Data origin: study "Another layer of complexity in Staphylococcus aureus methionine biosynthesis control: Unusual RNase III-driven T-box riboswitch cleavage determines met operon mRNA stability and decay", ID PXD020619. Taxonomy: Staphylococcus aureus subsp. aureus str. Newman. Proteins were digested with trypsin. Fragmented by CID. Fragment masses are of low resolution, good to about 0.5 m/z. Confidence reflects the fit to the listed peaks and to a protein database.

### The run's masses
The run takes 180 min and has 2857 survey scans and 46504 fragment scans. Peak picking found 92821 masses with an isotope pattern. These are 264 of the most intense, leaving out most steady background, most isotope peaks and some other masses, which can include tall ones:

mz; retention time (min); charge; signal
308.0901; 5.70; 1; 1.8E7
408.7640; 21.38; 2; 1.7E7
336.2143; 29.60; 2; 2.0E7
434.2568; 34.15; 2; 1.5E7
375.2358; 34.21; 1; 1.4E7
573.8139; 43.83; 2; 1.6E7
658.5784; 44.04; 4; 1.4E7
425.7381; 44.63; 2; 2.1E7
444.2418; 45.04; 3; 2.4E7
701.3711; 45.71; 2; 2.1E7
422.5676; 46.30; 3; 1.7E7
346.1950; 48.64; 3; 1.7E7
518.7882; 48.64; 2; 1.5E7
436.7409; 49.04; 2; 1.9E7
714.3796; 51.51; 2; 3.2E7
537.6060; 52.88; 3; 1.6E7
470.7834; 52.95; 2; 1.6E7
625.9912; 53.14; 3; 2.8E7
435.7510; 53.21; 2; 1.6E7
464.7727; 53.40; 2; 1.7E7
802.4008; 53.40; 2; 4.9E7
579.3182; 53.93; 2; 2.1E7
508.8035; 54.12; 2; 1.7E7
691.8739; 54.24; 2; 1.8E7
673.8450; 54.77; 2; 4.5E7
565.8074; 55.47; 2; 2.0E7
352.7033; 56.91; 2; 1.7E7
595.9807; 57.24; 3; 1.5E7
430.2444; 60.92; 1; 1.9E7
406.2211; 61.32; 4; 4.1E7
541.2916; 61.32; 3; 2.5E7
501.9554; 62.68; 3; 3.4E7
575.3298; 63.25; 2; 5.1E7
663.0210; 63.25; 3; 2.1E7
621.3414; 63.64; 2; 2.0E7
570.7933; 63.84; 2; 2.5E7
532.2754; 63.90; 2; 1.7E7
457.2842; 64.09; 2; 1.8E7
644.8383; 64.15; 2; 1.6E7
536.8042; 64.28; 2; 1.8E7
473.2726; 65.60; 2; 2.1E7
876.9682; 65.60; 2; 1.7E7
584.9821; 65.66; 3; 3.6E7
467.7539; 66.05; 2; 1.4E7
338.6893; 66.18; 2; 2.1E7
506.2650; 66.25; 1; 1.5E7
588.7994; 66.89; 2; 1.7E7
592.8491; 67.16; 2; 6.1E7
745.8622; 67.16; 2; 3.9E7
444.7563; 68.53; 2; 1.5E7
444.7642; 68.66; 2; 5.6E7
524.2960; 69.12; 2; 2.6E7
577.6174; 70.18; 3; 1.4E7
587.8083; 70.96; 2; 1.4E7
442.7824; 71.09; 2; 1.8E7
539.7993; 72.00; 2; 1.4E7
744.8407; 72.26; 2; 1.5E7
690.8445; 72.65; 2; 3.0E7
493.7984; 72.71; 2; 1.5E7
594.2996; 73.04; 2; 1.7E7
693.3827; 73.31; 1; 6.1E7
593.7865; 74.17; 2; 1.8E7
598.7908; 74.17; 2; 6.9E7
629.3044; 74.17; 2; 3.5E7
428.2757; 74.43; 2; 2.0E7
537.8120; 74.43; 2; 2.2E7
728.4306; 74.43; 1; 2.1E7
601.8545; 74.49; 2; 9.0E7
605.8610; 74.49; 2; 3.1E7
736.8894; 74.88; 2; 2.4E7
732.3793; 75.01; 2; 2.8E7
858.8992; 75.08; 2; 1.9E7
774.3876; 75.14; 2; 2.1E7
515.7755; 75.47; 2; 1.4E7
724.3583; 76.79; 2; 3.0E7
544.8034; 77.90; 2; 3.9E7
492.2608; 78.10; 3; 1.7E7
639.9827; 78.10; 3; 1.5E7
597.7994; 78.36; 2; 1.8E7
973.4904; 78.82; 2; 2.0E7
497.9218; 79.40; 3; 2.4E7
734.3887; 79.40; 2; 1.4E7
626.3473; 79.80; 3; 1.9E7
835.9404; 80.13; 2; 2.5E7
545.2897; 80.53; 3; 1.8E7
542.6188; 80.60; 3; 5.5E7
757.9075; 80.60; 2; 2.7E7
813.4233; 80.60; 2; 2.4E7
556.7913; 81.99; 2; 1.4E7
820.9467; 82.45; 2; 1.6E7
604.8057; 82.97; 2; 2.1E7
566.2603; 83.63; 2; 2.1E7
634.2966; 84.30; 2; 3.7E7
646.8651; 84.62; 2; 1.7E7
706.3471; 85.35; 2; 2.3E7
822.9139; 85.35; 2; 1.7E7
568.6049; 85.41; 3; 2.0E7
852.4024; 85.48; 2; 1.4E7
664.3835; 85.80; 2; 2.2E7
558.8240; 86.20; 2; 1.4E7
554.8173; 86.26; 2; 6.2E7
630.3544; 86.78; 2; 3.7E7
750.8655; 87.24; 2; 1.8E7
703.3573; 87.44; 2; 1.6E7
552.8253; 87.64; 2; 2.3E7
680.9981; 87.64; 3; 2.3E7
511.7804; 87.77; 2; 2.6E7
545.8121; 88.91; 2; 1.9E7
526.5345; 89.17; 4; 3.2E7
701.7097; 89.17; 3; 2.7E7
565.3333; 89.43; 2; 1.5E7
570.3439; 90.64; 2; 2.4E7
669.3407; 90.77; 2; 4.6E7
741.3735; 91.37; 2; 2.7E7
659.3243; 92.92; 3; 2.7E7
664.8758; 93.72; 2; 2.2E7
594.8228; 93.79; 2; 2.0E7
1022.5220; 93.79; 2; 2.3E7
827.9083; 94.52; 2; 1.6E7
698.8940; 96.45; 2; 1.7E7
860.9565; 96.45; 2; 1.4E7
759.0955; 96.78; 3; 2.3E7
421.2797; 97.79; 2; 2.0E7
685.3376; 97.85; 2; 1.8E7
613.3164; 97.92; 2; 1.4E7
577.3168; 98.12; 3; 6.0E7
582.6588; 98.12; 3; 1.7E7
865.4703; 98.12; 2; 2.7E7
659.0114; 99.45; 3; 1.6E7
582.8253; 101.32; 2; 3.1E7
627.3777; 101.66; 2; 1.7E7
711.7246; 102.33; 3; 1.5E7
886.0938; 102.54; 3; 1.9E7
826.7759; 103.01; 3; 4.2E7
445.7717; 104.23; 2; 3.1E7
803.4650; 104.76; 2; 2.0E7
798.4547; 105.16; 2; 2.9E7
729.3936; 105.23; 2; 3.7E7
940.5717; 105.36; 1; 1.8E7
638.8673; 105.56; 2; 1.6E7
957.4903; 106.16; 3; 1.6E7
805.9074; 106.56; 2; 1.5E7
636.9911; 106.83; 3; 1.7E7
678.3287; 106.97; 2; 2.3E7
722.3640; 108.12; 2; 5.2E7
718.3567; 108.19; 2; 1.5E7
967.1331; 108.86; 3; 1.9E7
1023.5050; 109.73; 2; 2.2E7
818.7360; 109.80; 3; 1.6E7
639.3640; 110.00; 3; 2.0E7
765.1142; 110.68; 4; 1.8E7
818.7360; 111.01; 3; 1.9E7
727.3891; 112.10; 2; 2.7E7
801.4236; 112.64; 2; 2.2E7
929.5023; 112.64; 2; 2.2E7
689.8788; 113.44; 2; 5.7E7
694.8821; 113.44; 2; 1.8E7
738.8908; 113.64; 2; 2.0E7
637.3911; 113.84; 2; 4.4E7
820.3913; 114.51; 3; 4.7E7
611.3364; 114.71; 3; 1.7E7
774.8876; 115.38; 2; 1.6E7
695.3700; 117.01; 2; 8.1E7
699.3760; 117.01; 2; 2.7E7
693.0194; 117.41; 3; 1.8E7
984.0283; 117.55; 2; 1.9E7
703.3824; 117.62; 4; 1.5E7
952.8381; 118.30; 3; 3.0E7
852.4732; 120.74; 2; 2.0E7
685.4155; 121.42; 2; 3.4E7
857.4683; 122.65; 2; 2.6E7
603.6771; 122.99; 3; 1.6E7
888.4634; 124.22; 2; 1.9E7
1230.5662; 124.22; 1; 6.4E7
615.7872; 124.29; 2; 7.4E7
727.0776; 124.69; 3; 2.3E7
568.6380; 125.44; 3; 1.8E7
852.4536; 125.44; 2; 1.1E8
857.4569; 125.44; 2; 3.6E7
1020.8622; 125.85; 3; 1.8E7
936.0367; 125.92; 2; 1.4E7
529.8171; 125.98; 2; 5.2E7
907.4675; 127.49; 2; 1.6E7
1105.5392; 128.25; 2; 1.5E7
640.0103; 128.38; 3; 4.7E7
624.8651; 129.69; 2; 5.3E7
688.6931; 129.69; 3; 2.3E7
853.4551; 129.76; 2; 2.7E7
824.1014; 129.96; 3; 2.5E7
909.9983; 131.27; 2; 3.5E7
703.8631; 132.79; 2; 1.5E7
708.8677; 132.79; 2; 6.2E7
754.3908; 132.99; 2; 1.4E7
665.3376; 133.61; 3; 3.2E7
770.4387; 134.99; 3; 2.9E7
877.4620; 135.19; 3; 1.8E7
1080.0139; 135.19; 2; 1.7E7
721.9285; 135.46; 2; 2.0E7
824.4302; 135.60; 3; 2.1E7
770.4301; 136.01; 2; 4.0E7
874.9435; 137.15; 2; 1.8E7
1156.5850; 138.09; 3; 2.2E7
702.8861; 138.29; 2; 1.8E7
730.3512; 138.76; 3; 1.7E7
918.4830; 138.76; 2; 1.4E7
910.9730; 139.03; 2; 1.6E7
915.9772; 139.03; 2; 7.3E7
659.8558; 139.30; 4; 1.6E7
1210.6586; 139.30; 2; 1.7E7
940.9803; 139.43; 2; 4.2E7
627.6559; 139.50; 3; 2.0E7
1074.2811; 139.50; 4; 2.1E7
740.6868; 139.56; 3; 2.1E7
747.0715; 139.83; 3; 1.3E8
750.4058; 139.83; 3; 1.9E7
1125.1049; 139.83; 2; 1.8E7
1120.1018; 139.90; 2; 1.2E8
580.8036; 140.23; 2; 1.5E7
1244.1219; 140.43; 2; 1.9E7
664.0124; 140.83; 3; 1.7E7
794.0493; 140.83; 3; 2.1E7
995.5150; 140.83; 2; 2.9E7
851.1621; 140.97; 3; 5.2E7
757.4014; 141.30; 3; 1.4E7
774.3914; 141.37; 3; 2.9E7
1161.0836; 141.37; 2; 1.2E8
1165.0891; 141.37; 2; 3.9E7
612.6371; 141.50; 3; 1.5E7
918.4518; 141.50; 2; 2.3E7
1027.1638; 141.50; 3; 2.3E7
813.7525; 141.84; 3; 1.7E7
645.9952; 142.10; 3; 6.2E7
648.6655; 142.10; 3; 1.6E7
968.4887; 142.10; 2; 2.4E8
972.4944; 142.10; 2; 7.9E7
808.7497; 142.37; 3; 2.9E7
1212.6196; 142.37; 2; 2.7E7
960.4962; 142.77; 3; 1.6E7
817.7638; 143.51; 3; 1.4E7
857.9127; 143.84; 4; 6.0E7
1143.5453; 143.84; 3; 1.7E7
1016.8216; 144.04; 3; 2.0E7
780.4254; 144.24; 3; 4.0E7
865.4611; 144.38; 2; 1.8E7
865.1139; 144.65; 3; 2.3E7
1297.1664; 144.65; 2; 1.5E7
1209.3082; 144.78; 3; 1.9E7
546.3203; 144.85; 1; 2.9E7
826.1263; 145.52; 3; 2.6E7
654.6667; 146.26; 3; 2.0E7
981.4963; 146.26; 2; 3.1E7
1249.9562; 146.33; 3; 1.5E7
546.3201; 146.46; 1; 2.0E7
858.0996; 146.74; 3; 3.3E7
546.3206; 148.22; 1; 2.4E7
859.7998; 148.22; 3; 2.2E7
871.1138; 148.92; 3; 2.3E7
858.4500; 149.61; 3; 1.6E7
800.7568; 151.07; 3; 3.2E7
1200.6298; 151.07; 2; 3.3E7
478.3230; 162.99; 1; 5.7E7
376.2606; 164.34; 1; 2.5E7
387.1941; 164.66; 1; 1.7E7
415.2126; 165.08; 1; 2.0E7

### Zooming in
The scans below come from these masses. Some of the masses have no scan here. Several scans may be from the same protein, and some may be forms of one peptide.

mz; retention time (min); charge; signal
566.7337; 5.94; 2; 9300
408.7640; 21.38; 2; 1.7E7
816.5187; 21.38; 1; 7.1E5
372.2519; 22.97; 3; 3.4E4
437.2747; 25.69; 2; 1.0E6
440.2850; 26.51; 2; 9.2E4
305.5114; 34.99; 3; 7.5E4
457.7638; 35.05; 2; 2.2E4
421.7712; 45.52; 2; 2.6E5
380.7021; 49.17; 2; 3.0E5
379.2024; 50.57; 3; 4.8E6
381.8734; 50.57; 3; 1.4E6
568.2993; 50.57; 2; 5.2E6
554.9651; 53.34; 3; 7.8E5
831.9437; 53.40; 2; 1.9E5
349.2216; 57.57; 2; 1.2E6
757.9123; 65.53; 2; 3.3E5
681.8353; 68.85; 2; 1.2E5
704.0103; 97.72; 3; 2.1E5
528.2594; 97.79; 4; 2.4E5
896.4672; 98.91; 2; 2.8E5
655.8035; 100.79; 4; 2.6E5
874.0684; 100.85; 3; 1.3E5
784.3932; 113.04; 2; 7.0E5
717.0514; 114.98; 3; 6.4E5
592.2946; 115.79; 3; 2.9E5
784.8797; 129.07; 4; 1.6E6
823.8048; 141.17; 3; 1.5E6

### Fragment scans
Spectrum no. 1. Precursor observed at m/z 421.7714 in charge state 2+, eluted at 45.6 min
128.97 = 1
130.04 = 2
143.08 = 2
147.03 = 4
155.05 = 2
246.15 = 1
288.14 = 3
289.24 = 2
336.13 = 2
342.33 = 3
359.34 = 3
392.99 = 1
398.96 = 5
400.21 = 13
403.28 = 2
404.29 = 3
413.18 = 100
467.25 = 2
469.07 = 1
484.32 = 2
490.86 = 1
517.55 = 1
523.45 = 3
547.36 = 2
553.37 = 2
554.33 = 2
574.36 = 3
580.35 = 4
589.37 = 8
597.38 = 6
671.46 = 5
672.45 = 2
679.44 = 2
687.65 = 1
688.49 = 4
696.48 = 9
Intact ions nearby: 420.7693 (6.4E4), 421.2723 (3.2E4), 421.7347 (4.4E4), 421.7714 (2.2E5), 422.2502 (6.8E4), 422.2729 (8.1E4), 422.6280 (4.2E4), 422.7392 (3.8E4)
Sequence: [Delta:H(2)C(2)]-KVTELVK (high)
Source protein: Alkaline shock protein 23 (asp23, P0A0P8)
What each peak is:
m/z 147.03: y1
m/z 359.34: y3
m/z 589.37: y5
m/z 688.49: y6
m/z 484.32: b4
m/z 597.38: b5
m/z 696.48: b6
m/z 342.33: y3-NH3
m/z 671.46: y6-NH3
m/z 580.35: b5-NH3
m/z 679.44: b6-NH3
m/z 413.18: precursor-H2O^2
m/z 672.45: y6-NH3+i

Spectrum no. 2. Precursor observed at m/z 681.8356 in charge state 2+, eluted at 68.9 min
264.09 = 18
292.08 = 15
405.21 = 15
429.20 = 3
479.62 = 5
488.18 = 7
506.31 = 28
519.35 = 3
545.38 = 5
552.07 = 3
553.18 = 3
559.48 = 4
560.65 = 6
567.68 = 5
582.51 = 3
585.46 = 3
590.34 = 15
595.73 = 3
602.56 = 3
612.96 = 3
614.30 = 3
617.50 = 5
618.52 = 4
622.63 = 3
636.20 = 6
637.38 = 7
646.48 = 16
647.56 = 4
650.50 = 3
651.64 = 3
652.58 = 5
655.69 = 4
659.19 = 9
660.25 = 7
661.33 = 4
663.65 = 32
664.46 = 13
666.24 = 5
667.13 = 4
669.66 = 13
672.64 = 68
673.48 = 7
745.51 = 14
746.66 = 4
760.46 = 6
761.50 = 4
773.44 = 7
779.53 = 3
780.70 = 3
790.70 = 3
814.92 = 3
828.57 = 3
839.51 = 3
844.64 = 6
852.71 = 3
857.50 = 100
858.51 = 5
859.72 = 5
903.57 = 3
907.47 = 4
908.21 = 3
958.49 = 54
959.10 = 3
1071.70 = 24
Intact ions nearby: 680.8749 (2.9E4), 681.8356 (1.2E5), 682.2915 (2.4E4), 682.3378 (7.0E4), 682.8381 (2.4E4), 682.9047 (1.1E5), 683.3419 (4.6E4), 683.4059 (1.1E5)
Sequence: [Carbamidomethyl]-AYITPGLGDAGDR (moderate)
Source protein: Uracil phosphoribosyltransferase (upp, A6QIV6), if the peptide is right
What each peak is:
m/z 590.34: y6
m/z 760.46: y8
m/z 857.50: y9
m/z 429.20: y9^2
m/z 958.49: y10
m/z 1071.70: y11
m/z 292.08: b2
m/z 405.21: b3
m/z 506.31: b4
m/z 773.44: b7
m/z 839.51: y9-H2O
m/z 264.09: a2
m/z 745.51: a7
m/z 672.64: precursor-H2O^2
m/z 761.50: y8+i
m/z 858.51: y9+i

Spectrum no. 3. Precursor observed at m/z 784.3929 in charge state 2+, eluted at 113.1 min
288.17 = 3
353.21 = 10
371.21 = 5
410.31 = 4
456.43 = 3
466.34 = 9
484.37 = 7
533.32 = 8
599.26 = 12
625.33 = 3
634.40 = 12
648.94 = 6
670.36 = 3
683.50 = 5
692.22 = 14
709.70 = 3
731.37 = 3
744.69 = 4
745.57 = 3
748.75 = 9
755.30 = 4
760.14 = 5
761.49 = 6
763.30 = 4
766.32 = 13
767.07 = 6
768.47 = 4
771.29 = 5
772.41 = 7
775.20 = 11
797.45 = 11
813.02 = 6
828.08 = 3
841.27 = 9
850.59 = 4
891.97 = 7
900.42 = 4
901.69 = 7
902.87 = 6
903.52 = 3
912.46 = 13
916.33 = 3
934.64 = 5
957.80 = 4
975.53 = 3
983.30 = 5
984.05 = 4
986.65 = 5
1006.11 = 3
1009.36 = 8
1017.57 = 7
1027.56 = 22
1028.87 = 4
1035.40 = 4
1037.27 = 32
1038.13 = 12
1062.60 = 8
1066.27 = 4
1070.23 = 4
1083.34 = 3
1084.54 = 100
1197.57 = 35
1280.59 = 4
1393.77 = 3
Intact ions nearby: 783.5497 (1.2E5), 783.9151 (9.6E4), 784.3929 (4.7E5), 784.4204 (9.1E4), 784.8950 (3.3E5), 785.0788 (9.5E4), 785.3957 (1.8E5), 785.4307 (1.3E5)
Sequence: ALSVLGDDYTNMLR (very high)
Source protein: Oligopeptidase F (pepF, A0A0H3KGB8)
What each peak is:
m/z 288.17: y2
m/z 533.32: y4
m/z 634.40: y5
m/z 797.45: y6
m/z 912.46: y7
m/z 1027.56: y8
m/z 1084.54: y9
m/z 1197.57: y10
m/z 599.26: y10^2
m/z 648.94: y11^2
m/z 692.22: y12^2
m/z 748.75: y13^2
m/z 371.21: b4
m/z 484.37: b5
m/z 934.64: b9
m/z 1035.40: b10
m/z 1280.59: b12
m/z 1393.77: b13
m/z 353.21: b4-H2O
m/z 466.34: b5-H2O
m/z 1017.57: b10-H2O
m/z 456.43: a5
m/z 775.20: precursor-H2O^2

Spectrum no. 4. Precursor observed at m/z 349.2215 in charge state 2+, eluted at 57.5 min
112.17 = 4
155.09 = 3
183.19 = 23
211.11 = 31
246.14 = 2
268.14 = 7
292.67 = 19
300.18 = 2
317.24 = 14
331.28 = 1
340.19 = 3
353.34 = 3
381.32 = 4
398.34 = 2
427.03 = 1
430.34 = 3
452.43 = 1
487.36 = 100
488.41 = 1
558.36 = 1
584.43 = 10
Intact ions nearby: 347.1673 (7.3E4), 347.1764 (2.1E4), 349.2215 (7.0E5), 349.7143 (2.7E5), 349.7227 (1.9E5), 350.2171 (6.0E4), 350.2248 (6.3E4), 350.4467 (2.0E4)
Sequence: [Delta:H(2)C(2)]-IAGIAAR (moderate)
Source protein: Alkaline shock protein 23 (asp23, P0A0P8), if the peptide is right
What each peak is:
m/z 317.24: y3
m/z 430.34: y4
m/z 487.36: y5
m/z 211.11: b2
m/z 268.14: b3
m/z 381.32: b4
m/z 452.43: b5
m/z 112.17: a1
m/z 183.19: a2
m/z 353.34: a4
m/z 340.19: precursor-H2O^2
m/z 488.41: y5+i

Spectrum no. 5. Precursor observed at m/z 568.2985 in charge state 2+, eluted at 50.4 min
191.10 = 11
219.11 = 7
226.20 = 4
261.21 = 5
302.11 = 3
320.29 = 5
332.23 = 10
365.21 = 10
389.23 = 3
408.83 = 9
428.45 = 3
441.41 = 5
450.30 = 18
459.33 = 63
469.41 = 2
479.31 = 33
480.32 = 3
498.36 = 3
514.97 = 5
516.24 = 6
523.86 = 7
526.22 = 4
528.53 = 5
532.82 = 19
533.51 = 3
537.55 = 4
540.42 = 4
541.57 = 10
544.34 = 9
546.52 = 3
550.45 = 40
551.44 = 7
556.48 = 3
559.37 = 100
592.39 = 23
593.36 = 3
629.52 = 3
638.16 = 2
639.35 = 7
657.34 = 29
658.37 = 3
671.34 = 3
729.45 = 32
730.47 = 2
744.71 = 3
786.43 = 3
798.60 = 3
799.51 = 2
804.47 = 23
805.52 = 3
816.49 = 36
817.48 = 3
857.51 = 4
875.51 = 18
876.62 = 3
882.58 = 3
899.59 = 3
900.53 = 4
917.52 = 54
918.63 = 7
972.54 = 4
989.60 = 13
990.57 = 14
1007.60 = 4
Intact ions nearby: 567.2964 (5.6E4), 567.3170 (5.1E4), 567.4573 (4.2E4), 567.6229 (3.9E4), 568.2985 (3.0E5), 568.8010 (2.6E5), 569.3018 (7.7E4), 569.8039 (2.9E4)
Sequence: AFTSHLFANK (very high)
Source protein: Large ribosomal subunit protein bL35 (rpmI, A6QHL3)
What each peak is:
m/z 261.21: y2
m/z 332.23: y3
m/z 479.31: y4
m/z 592.39: y5
m/z 729.45: y6
m/z 365.21: y6^2
m/z 816.49: y7
m/z 408.83: y7^2
m/z 917.52: y8
m/z 459.33: y8^2
m/z 532.82: y9^2
m/z 219.11: b2
m/z 320.29: b3
m/z 544.34: b5
m/z 657.34: b6
m/z 804.47: b7
m/z 875.51: b8
m/z 989.60: b9
m/z 899.59: y8-H2O
m/z 900.53: y8-NH3
m/z 450.30: y8-H2O^2
m/z 302.11: b3-H2O
m/z 389.23: b4-H2O
m/z 526.22: b5-H2O
m/z 639.35: b6-H2O
m/z 786.43: b7-H2O
m/z 857.51: b8-H2O
m/z 972.54: b9-NH3
m/z 191.10: a2
m/z 559.37: precursor-H2O^2
m/z 480.32: y4+i
m/z 593.36: y5+i
m/z 658.37: b6+i
m/z 730.47: y6+i
m/z 805.52: b7+i
m/z 817.48: y7+i
m/z 876.62: b8+i
m/z 918.63: y8+i

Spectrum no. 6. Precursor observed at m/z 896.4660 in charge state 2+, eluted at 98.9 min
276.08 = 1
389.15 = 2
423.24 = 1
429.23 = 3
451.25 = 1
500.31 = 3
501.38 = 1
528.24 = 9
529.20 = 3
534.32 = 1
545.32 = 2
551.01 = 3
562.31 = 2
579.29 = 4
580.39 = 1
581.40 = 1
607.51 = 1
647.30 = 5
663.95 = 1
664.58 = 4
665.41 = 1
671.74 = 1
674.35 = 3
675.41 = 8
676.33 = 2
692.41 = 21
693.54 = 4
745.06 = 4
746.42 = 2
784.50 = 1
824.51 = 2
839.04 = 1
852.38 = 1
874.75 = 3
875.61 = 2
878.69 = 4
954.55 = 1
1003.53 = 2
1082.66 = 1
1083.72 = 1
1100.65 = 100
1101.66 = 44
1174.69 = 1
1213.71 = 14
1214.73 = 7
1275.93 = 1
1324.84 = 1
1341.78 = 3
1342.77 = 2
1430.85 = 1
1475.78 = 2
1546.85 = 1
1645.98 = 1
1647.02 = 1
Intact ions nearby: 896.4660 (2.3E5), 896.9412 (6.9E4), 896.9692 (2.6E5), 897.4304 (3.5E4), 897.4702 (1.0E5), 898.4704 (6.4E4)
Sequence: FGVFQIPQEQTAEAVK (very high)
Source protein: Aldo/keto reductase family protein (NWMN_2104, A0A0H3KEC0)
What each peak is:
m/z 746.42: y7
m/z 1100.65: y10
m/z 551.01: y10^2
m/z 1213.71: y11
m/z 1341.78: y12
m/z 745.06: y13^2
m/z 579.29: b5
m/z 692.41: b6
m/z 1174.69: b10
m/z 1475.78: b13
m/z 1546.85: b14
m/z 500.31: y5-NH3
m/z 562.31: b5-NH3
m/z 674.35: b6-H2O
m/z 675.41: b6-NH3
m/z 664.58: a6
m/z 501.38: y5-NH3+i
m/z 580.39: b5+i
m/z 676.33: b6-NH3+i
m/z 693.54: b6+i
m/z 1101.66: y10+i
m/z 1214.73: y11+i
m/z 1342.77: y12+i

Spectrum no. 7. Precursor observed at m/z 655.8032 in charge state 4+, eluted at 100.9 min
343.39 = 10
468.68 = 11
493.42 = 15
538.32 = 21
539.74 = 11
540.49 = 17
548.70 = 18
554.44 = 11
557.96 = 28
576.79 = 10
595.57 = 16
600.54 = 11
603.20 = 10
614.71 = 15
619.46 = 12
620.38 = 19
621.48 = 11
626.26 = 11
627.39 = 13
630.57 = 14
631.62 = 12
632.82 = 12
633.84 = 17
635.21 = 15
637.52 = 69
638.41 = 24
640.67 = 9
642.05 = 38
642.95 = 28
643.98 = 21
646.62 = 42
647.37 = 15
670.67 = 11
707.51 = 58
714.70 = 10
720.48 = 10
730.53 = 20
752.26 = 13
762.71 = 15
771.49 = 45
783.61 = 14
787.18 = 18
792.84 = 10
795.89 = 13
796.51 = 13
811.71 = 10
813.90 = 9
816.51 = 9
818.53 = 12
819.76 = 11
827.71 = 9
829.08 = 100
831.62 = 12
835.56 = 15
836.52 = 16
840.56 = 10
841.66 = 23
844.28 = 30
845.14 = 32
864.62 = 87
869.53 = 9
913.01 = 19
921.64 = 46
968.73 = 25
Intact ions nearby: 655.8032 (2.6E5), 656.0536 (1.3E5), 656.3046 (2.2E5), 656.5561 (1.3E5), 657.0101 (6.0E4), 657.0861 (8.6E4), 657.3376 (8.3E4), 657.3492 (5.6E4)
Sequence: YKGLGEMNADQLWETTMNPEHR (very high)
Source protein: DNA gyrase subunit B (gyrB, P0A0K8)
What each peak is:
m/z 538.32: y4
m/z 707.51: y11^2
m/z 771.49: y12^2
m/z 829.08: y13^2
m/z 864.62: y14^2
m/z 921.64: y15^2
m/z 540.49: b10^2
m/z 818.53: b14^2

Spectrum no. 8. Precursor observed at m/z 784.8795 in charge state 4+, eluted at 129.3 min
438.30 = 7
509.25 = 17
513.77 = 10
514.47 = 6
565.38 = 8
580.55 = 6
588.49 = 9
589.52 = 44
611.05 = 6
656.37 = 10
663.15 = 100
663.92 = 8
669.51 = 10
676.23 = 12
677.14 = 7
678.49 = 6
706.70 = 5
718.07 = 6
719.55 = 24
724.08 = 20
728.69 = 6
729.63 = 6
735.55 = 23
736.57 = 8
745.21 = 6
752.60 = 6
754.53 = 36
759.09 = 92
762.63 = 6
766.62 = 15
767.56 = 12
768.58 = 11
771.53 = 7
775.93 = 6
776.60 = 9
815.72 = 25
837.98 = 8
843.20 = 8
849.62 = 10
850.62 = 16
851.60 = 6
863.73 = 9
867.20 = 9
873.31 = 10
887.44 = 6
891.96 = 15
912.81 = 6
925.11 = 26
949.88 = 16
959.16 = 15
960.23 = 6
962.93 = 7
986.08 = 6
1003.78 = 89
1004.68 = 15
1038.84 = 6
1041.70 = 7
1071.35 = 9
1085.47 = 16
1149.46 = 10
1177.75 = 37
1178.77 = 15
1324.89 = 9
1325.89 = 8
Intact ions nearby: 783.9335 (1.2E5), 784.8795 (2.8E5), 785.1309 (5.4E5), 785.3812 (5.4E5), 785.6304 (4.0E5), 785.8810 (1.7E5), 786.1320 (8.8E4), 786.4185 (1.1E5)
Sequence: LADPSSK[Label:13C(6)15N(2)]SPEEC[Carbamidomethyl]EIFLVEGDSAGGSTK[Label:13C(6)15N(2)]SGR[Label:13C(6)15N(4)] (very low)
Source protein: a variant or close relative of DNA gyrase subunit B (gyrB, P0A0K8), if the peptide is right
What each peak is:
m/z 1149.46: b11
m/z 663.15: y14^2 or y19^3

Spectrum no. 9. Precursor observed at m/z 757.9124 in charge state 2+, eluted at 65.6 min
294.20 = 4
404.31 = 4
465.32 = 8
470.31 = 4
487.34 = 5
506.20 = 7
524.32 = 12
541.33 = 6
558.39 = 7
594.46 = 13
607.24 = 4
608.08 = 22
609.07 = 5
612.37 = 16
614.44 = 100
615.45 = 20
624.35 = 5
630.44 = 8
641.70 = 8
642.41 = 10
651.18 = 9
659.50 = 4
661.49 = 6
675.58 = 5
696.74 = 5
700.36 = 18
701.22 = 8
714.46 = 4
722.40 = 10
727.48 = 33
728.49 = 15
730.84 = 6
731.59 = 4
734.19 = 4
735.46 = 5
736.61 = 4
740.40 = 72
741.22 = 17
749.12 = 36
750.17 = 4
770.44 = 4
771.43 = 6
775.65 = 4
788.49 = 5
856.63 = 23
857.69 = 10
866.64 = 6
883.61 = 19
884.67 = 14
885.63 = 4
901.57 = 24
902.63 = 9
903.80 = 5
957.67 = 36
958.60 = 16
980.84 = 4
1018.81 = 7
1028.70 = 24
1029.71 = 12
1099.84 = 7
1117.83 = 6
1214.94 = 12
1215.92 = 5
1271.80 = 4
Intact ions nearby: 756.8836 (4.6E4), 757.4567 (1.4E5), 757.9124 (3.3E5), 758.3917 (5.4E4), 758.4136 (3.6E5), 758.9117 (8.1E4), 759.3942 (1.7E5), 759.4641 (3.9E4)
Sequence: ITSNAATELPLTQR (very high)
Source protein: Urease subunit alpha (ureC, A6QJD0)
What each peak is:
m/z 404.31: y3
m/z 614.44: y5
m/z 727.48: y6
m/z 856.63: y7
m/z 957.67: y8
m/z 1028.70: y9
m/z 1099.84: y10
m/z 651.18: y12^2
m/z 487.34: b5
m/z 558.39: b6
m/z 659.50: b7
m/z 788.49: b8
m/z 901.57: b9
m/z 470.31: b5-NH3
m/z 541.33: b6-NH3
m/z 642.41: b7-NH3
m/z 770.44: b8-H2O
m/z 771.43: b8-NH3
m/z 883.61: b9-H2O
m/z 749.12: precursor-H2O^2
m/z 615.45: y5+i
m/z 728.49: y6+i
m/z 857.69: y7+i
m/z 884.67: b9-H2O+i
m/z 902.63: b9+i
m/z 958.60: y8+i
m/z 1029.71: y9+i

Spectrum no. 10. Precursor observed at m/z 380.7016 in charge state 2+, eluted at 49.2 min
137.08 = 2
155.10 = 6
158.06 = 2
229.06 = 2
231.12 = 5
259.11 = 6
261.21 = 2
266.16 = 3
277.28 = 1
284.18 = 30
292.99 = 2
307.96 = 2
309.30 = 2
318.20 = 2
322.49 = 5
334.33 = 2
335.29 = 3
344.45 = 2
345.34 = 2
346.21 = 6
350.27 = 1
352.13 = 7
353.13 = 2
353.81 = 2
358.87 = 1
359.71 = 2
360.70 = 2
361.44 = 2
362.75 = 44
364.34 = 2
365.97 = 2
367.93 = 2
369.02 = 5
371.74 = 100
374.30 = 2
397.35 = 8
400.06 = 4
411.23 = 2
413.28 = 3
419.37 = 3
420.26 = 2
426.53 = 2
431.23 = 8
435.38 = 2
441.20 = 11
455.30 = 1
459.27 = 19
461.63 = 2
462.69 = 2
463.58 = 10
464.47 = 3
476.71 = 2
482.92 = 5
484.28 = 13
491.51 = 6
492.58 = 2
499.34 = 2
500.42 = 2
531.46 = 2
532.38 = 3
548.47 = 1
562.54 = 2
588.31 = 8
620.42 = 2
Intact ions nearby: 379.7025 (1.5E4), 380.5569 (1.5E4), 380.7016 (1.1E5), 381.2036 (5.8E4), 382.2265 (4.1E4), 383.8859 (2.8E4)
Sequence: unassigned

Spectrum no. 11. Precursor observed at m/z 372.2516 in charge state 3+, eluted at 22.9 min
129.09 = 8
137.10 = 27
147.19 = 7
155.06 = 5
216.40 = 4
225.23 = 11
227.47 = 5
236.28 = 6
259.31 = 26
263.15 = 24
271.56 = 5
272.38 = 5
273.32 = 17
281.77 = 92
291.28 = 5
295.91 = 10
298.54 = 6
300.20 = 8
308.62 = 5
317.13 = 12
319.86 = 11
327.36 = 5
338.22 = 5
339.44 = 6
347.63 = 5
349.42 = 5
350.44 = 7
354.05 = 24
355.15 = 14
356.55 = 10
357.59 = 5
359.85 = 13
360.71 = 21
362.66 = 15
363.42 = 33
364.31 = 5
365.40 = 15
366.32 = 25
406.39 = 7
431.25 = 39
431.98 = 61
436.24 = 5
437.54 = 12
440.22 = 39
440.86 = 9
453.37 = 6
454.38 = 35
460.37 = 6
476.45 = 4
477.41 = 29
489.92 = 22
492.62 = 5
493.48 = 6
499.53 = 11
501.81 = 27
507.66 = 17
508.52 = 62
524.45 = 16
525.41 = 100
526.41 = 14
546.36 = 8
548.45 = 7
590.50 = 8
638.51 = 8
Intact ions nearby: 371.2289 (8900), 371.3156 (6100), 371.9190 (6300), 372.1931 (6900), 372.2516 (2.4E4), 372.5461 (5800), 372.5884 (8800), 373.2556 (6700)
Sequence: VK[Label:13C(6)15N(2)]QLLAYK[Label:13C(6)15N(2)]K[Label:13C(6)15N(2)] (very high)
Source protein: Large ribosomal subunit protein bL35 (rpmI, A6QHL3)
What each peak is:
m/z 155.06: y1
m/z 291.28: y2
m/z 454.38: y3
m/z 525.41: y4
m/z 263.15: y4^2
m/z 638.51: y5
m/z 319.86: y5^2
m/z 440.22: y7^2
m/z 508.52: y8^2
m/z 236.28: b2
m/z 477.41: b4
m/z 590.50: b5
m/z 295.91: b5^2
m/z 273.32: y2-H2O
m/z 366.32: precursor-H2O^3
m/z 526.41: y4+i

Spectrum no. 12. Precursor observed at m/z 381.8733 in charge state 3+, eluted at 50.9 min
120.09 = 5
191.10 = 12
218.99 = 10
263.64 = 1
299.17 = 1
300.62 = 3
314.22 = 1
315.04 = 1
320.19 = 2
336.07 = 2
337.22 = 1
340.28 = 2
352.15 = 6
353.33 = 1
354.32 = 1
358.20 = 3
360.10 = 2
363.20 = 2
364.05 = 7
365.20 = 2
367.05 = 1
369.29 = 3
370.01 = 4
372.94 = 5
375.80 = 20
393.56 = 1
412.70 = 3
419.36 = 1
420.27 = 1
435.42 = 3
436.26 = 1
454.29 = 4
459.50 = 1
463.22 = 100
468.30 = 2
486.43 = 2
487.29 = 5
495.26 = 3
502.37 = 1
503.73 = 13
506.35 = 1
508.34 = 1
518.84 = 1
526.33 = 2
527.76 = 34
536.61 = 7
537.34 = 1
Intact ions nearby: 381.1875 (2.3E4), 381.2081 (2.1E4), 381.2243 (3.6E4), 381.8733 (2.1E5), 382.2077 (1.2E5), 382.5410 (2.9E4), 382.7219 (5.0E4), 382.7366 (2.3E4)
Compared with scan 5, this peptide measures about 8.02 Da heavier. Shared peaks include scan 5's b2 and b3. Shifted by that mass, divided by the ion's charge: scan 5's y3 to 340.28, y4 to 487.29, y6^2 to 369.29, y7^2 to 412.70, y8^2 to 463.22.
Sequence: AFTSHLFANK[Label:13C(6)15N(2)] (very high)
Source protein: Large ribosomal subunit protein bL35 (rpmI, A6QHL3)
What each peak is:
m/z 340.28: y3
m/z 487.29: y4
m/z 300.62: y5^2
m/z 369.29: y6^2
m/z 412.70: y7^2
m/z 463.22: y8^2
m/z 218.99: b2
m/z 320.19: b3
m/z 495.26: b9^2
m/z 527.76: y9-H2O^2
m/z 191.10: a2
m/z 375.80: precursor-H2O^3
m/z 120.09: imm. F

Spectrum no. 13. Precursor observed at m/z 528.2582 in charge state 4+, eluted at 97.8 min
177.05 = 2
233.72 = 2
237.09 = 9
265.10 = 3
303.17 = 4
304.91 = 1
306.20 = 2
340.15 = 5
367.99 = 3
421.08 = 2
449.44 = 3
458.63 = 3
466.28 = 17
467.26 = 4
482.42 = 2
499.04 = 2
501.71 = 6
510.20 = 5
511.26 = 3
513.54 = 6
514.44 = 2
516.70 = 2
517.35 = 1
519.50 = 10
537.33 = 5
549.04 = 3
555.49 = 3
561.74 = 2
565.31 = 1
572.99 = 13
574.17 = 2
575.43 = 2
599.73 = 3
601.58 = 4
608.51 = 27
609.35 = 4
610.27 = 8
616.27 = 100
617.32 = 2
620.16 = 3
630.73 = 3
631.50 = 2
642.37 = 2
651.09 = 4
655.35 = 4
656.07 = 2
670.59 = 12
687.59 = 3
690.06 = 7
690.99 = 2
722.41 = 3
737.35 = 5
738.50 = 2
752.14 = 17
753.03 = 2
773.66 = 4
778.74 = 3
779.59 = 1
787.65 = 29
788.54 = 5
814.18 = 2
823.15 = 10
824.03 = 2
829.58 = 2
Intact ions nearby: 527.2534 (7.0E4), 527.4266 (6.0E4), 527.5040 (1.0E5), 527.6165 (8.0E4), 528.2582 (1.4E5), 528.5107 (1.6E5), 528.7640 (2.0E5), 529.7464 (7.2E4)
Sequence: TYYHNMVTHLLEAAYQR (very high)
Source protein: Oligopeptidase F (pepF, A0A0H3KGB8)
What each peak is:
m/z 303.17: y2
m/z 466.28: y3
m/z 537.33: y4
m/z 608.51: y5
m/z 737.35: y6
m/z 616.27: y15^3
m/z 670.59: y16^3
m/z 265.10: b2
m/z 340.15: b5^2
m/z 752.14: b12^2
m/z 787.65: b13^2
m/z 823.15: b14^2
m/z 237.09: a2
m/z 467.26: y3+i
m/z 609.35: y5+i
m/z 738.50: y6+i

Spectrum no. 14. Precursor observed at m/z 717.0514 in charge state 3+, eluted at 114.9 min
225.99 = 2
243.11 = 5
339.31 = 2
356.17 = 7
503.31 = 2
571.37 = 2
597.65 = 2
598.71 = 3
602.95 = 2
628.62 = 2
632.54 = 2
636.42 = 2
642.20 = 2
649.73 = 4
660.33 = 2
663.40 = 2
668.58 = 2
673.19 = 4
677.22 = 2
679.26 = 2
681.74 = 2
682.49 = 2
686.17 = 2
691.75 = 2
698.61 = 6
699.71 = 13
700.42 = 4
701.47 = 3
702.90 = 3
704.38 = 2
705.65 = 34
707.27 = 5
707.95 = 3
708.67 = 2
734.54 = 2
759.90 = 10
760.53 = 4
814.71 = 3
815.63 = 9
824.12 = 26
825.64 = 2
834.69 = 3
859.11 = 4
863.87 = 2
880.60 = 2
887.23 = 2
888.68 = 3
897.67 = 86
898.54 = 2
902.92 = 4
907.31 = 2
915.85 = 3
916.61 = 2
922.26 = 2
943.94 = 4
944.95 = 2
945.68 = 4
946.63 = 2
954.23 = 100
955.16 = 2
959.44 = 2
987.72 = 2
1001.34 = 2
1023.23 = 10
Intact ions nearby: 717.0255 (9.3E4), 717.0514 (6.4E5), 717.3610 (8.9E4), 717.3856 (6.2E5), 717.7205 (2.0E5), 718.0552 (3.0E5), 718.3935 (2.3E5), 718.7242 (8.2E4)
Sequence: NQLFQNQLLQAIADKYNK (high)
Source protein: Aldo/keto reductase family protein (NWMN_2104, A0A0H3KEC0)
What each peak is:
m/z 702.90: y12^2
m/z 759.90: y13^2
m/z 824.12: y14^2
m/z 897.67: y15^2
m/z 954.23: y16^2
m/z 356.17: b3
m/z 503.31: b4

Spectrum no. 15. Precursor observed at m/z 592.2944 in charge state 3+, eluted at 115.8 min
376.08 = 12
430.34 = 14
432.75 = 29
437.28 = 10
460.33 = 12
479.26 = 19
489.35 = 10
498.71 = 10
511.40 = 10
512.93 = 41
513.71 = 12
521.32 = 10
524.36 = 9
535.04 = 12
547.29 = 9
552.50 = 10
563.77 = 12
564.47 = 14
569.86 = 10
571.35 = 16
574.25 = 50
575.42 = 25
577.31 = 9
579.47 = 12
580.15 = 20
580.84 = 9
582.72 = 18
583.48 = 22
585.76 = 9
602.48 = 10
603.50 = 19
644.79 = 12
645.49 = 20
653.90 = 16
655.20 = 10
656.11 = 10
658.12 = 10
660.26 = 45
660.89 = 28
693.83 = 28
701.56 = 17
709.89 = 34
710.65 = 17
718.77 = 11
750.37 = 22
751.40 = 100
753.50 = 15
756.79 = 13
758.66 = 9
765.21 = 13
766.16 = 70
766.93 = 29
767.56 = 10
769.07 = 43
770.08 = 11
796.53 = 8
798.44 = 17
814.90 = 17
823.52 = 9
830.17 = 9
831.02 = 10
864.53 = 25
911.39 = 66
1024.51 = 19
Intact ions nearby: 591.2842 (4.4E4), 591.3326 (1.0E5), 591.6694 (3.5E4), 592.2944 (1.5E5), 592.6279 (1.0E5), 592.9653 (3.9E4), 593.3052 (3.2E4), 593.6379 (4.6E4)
Sequence: DMHIDDALLYQAIEK (very high)
Source protein: Nitroreductase family protein (NWMN_0773, A0A0H3KBN0)
What each peak is:
m/z 460.33: y4
m/z 751.40: y6
m/z 864.53: y7
m/z 432.75: y7^2
m/z 489.35: y8^2
m/z 765.21: y13^2
m/z 911.39: b8
m/z 1024.51: b9
m/z 512.93: b9^2
m/z 693.83: b12^2
m/z 750.37: b13^2
m/z 814.90: b14^2
m/z 571.35: y5-NH3
m/z 479.26: b4-H2O

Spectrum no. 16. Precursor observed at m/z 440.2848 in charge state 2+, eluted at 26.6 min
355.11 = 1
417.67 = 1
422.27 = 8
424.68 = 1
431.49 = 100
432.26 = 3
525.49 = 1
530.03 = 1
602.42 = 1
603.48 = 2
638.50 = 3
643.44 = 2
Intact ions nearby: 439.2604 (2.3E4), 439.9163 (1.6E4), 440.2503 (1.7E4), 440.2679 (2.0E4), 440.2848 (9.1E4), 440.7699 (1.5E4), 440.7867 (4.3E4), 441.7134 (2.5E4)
Sequence: no confident match

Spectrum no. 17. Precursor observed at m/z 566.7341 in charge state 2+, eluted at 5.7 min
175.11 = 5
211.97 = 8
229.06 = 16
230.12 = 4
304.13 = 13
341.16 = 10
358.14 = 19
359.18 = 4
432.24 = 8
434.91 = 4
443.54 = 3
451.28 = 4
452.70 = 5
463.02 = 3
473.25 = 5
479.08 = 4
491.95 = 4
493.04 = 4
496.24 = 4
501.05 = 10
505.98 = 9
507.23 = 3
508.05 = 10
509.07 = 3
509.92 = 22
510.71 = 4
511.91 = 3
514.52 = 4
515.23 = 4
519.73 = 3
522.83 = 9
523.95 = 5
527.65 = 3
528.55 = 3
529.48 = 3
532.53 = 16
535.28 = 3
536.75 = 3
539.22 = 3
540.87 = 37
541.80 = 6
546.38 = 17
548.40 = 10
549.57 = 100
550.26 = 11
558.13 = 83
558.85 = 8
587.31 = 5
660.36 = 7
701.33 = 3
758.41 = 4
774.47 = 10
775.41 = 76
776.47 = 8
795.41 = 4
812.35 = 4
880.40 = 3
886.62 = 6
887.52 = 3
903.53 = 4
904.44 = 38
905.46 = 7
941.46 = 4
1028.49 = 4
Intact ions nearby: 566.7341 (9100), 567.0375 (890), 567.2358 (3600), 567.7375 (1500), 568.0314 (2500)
Sequence: NNEN[Deamidated]NNQER (high)
Source protein: Alkaline shock protein 23 (asp23, P0A0P8)
What each peak is:
m/z 175.11: y1
m/z 304.13: y2
m/z 432.24: y3
m/z 546.38: y4
m/z 660.36: y5
m/z 775.41: y6
m/z 904.44: y7
m/z 452.70: y7^2
m/z 509.92: y8^2
m/z 229.06: b2
m/z 358.14: b3
m/z 473.25: b4
m/z 587.31: b5
m/z 701.33: b6
m/z 758.41: y6-NH3
m/z 211.97: b2-NH3
m/z 341.16: b3-NH3
m/z 812.35: b7-NH3
m/z 558.13: precursor-H2O^2
m/z 359.18: b3+i
m/z 776.47: y6+i
m/z 905.46: y7+i

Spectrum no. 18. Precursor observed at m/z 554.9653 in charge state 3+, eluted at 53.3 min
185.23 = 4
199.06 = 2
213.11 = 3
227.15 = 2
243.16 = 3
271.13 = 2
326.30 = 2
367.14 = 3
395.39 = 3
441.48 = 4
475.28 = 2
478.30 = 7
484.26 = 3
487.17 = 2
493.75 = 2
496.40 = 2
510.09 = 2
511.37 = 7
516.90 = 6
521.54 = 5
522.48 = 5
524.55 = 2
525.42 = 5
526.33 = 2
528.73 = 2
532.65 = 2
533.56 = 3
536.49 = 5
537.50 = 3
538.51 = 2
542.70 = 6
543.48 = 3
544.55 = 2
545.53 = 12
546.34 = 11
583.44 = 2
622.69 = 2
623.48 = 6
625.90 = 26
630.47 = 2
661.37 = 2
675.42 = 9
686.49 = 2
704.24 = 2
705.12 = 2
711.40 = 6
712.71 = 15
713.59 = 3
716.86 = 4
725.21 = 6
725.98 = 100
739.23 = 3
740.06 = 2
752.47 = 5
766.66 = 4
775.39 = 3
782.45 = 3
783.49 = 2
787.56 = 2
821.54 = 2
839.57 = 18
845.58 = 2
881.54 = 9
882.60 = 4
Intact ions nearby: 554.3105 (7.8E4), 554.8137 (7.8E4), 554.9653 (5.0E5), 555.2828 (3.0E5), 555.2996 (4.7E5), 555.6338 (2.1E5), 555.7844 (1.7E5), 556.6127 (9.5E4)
Sequence: LVTVFAGQDKEATQR (very high)
Source protein: Bacilliredoxin SAV1514 (SAV1514, Q99TX9)
What each peak is:
m/z 475.28: y4
m/z 516.90: y9^2
m/z 625.90: y11^2
m/z 675.42: y12^2
m/z 725.98: y13^2
m/z 775.39: y14^2
m/z 213.11: b2
m/z 185.23: a2

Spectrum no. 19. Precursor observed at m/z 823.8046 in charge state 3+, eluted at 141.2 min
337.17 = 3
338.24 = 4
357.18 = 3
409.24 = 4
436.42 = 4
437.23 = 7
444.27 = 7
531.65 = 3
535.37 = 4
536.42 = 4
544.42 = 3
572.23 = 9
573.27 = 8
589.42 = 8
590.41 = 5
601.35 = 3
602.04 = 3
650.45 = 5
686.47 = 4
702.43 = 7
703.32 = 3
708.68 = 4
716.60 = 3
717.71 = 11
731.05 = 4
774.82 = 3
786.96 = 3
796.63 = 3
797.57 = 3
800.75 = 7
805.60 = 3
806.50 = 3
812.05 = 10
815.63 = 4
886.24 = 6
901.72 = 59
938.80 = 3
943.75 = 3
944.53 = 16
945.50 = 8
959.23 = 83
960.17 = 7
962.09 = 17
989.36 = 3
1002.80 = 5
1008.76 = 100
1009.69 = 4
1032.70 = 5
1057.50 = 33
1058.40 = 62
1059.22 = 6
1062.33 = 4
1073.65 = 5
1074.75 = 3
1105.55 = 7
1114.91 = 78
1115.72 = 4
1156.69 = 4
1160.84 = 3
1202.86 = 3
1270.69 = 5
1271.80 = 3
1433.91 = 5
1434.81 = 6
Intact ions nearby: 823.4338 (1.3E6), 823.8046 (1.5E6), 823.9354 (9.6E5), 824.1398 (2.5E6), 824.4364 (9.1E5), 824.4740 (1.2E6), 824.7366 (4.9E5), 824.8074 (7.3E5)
Sequence: QIIVVDPMLATGASAIEAITSLKK (high)
Source protein: Uracil phosphoribosyltransferase (upp, A6QIV6)
What each peak is:
m/z 1002.80: y9
m/z 1073.65: y10
m/z 1160.84: y11
m/z 731.05: y15^2
m/z 901.72: y18^2
m/z 959.23: y19^2
m/z 1008.76: y20^2
m/z 1058.40: y21^2
m/z 1114.91: y22^2
m/z 338.24: b3-NH3
m/z 437.23: b4-NH3
m/z 535.37: b5-H2O
m/z 536.42: b5-NH3
m/z 650.45: b6-H2O
m/z 1074.75: y10+i

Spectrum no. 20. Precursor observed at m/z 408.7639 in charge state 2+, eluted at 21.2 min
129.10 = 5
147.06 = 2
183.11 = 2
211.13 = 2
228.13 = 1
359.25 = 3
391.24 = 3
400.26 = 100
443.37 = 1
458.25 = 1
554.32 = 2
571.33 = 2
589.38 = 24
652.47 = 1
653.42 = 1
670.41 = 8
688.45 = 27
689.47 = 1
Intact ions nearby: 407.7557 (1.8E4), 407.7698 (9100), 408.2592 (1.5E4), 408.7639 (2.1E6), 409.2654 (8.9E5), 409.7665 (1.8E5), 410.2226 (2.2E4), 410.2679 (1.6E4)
Relative to scan 1, this peptide measures about 26.02 Da lighter. The peaks in common include scan 1's y1, y3, y5 and y6. Moved by the same mass: scan 1's b4 to 458.25.
Sequence: KVTELVK (very high)
Source protein: Alkaline shock protein 23 (asp23, P0A0P8)
What each peak is:
m/z 147.06: y1
m/z 359.25: y3
m/z 589.38: y5
m/z 688.45: y6
m/z 458.25: b4
m/z 129.10: y1-H2O
m/z 211.13: b2-NH3
m/z 554.32: b5-NH3
m/z 653.42: b6-NH3
m/z 689.47: y6+i

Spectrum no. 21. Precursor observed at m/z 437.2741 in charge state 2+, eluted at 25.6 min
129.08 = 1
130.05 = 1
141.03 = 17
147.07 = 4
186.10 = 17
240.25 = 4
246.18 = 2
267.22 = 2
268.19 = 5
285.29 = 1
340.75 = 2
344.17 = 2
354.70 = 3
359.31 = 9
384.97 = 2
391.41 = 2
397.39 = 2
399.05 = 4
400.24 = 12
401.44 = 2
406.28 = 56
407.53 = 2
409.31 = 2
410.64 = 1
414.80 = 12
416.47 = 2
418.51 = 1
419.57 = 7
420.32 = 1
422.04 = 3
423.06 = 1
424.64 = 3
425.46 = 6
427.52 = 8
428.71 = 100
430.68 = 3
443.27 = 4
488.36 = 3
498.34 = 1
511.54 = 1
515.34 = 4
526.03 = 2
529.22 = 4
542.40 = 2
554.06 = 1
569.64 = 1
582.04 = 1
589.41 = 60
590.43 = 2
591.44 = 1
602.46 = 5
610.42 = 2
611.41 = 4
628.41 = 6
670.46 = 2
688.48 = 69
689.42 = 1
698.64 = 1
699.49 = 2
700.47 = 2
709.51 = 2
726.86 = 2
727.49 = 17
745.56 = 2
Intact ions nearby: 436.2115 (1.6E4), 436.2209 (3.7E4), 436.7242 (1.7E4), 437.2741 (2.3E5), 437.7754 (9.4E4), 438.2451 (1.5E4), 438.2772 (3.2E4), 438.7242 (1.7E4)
Relative to scan 20, this peptide measures about 57.02 Da heavier. Recurring here: that scan's y1, y3, y5 and y6. Shifted by that mass: that scan's b4 to 515.34.
Sequence: [Carbamidomethyl]-KVTELVK (moderate); else K[Carbamidomethyl]VTELVK (very low)
Localization is not certain.
Source protein: Alkaline shock protein 23 (asp23, P0A0P8)
What each peak is under the best match:
m/z 147.07: y1
m/z 246.18: y2
m/z 359.31: y3
m/z 488.36: y4
m/z 589.41: y5
m/z 688.48: y6
m/z 186.10: b1
m/z 515.34: b4
m/z 628.41: b5
m/z 727.49: b6
m/z 267.22: b2-H2O
m/z 268.19: b2-NH3
m/z 611.41: b5-NH3
m/z 709.51: b6-H2O
m/z 699.49: a6
m/z 428.71: precursor-H2O^2
m/z 590.43: y5+i
m/z 689.42: y6+i

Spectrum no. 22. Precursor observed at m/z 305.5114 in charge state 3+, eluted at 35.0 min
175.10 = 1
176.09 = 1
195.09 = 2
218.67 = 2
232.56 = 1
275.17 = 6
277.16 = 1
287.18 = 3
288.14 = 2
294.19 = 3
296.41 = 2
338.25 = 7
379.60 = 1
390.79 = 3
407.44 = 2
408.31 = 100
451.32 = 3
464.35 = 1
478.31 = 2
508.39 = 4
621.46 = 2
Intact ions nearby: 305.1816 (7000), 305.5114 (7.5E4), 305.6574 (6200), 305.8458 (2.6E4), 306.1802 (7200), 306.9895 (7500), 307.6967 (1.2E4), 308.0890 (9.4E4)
Sequence: VGHIGLYR (very high)
Source protein: Uracil phosphoribosyltransferase (upp, A6QIV6)
What each peak is:
m/z 338.25: y2
m/z 451.32: y3
m/z 508.39: y4
m/z 621.46: y5
m/z 408.31: y7^2
m/z 294.19: b3
m/z 464.35: b5

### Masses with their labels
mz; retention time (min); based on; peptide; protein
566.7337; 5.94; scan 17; NNEN[Deamidated]NNQER; asp23
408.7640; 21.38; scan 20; KVTELVK; asp23
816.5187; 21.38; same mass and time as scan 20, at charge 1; KVTELVK; asp23
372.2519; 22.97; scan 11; VK[Label:13C(6)15N(2)]QLLAYK[Label:13C(6)15N(2)]K[Label:13C(6)15N(2)]; rpmI
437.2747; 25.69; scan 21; [Carbamidomethyl]-KVTELVK (site uncertain); asp23
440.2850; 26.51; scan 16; unlabelled; -
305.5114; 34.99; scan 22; VGHIGLYR; upp
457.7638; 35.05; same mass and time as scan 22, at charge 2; VGHIGLYR; upp
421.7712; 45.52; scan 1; [Delta:H(2)C(2)]-KVTELVK; asp23
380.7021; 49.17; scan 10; unlabelled; -
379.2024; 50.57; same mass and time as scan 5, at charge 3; AFTSHLFANK; rpmI
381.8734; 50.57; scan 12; AFTSHLFANK[Label:13C(6)15N(2)]; rpmI
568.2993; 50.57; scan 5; AFTSHLFANK; rpmI
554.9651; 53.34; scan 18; LVTVFAGQDKEATQR; SAV1514
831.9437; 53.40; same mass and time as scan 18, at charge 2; LVTVFAGQDKEATQR; SAV1514
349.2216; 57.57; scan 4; [Delta:H(2)C(2)]-IAGIAAR (uncertain); asp23, if the peptide is right
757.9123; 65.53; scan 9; ITSNAATELPLTQR; ureC
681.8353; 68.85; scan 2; [Carbamidomethyl]-AYITPGLGDAGDR (uncertain); upp, if the peptide is right
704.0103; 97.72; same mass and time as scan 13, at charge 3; TYYHNMVTHLLEAAYQR; pepF
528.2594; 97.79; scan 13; TYYHNMVTHLLEAAYQR; pepF
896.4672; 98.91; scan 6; FGVFQIPQEQTAEAVK; Aldo/keto reductase family protein (A0A0H3KEC0)
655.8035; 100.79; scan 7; YKGLGEMNADQLWETTMNPEHR; gyrB
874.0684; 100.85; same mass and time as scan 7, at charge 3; YKGLGEMNADQLWETTMNPEHR; gyrB
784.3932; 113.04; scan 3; ALSVLGDDYTNMLR; pepF
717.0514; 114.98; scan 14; NQLFQNQLLQAIADKYNK; Aldo/keto reductase family protein (A0A0H3KEC0)
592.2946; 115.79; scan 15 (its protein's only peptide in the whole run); DMHIDDALLYQAIEK; Nitroreductase family protein (A0A0H3KBN0) (rests on one peptide)
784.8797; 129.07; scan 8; LADPSSK[Label:13C(6)15N(2)]SPEEC[Carbamidomethyl]EIFLVEGDSAGGSTK[Label:13C(6)15N(2)]SGR[Label:13C(6)15N(4)] (only a guess); a variant or close relative of gyrB, if the peptide is right
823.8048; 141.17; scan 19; QIIVVDPMLATGASAIEAITSLKK; upp

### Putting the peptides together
- Scans 1, 17, 20 and 21: 2 peptides of Alkaline shock protein 23 (asp23, P0A0P8). These scans cover residues 117-123 and 157-165 of its 169 residues. Scan 4 may belong here too.
- Scans 3 and 13: 2 peptides of Oligopeptidase F (pepF, A0A0H3KGB8). These scans cover residues 326-339 and 450-466 of its 604 residues.
- Scans 5, 11 and 12: 2 peptides of Large ribosomal subunit protein bL35 (rpmI, A6QHL3). These scans cover residues 27-36 and 58-66 of its 66 residues.
- Scans 6 and 14: 2 peptides of Aldo/keto reductase family protein (NWMN_2104, A0A0H3KEC0). These scans cover residues 17-32 and 190-207 of its 282 residues.
- Scans 19 and 22: 2 peptides of Uracil phosphoribosyltransferase (upp, A6QIV6). These scans cover residues 97-104 and 126-149 of its 209 residues. Scan 2 may belong here too.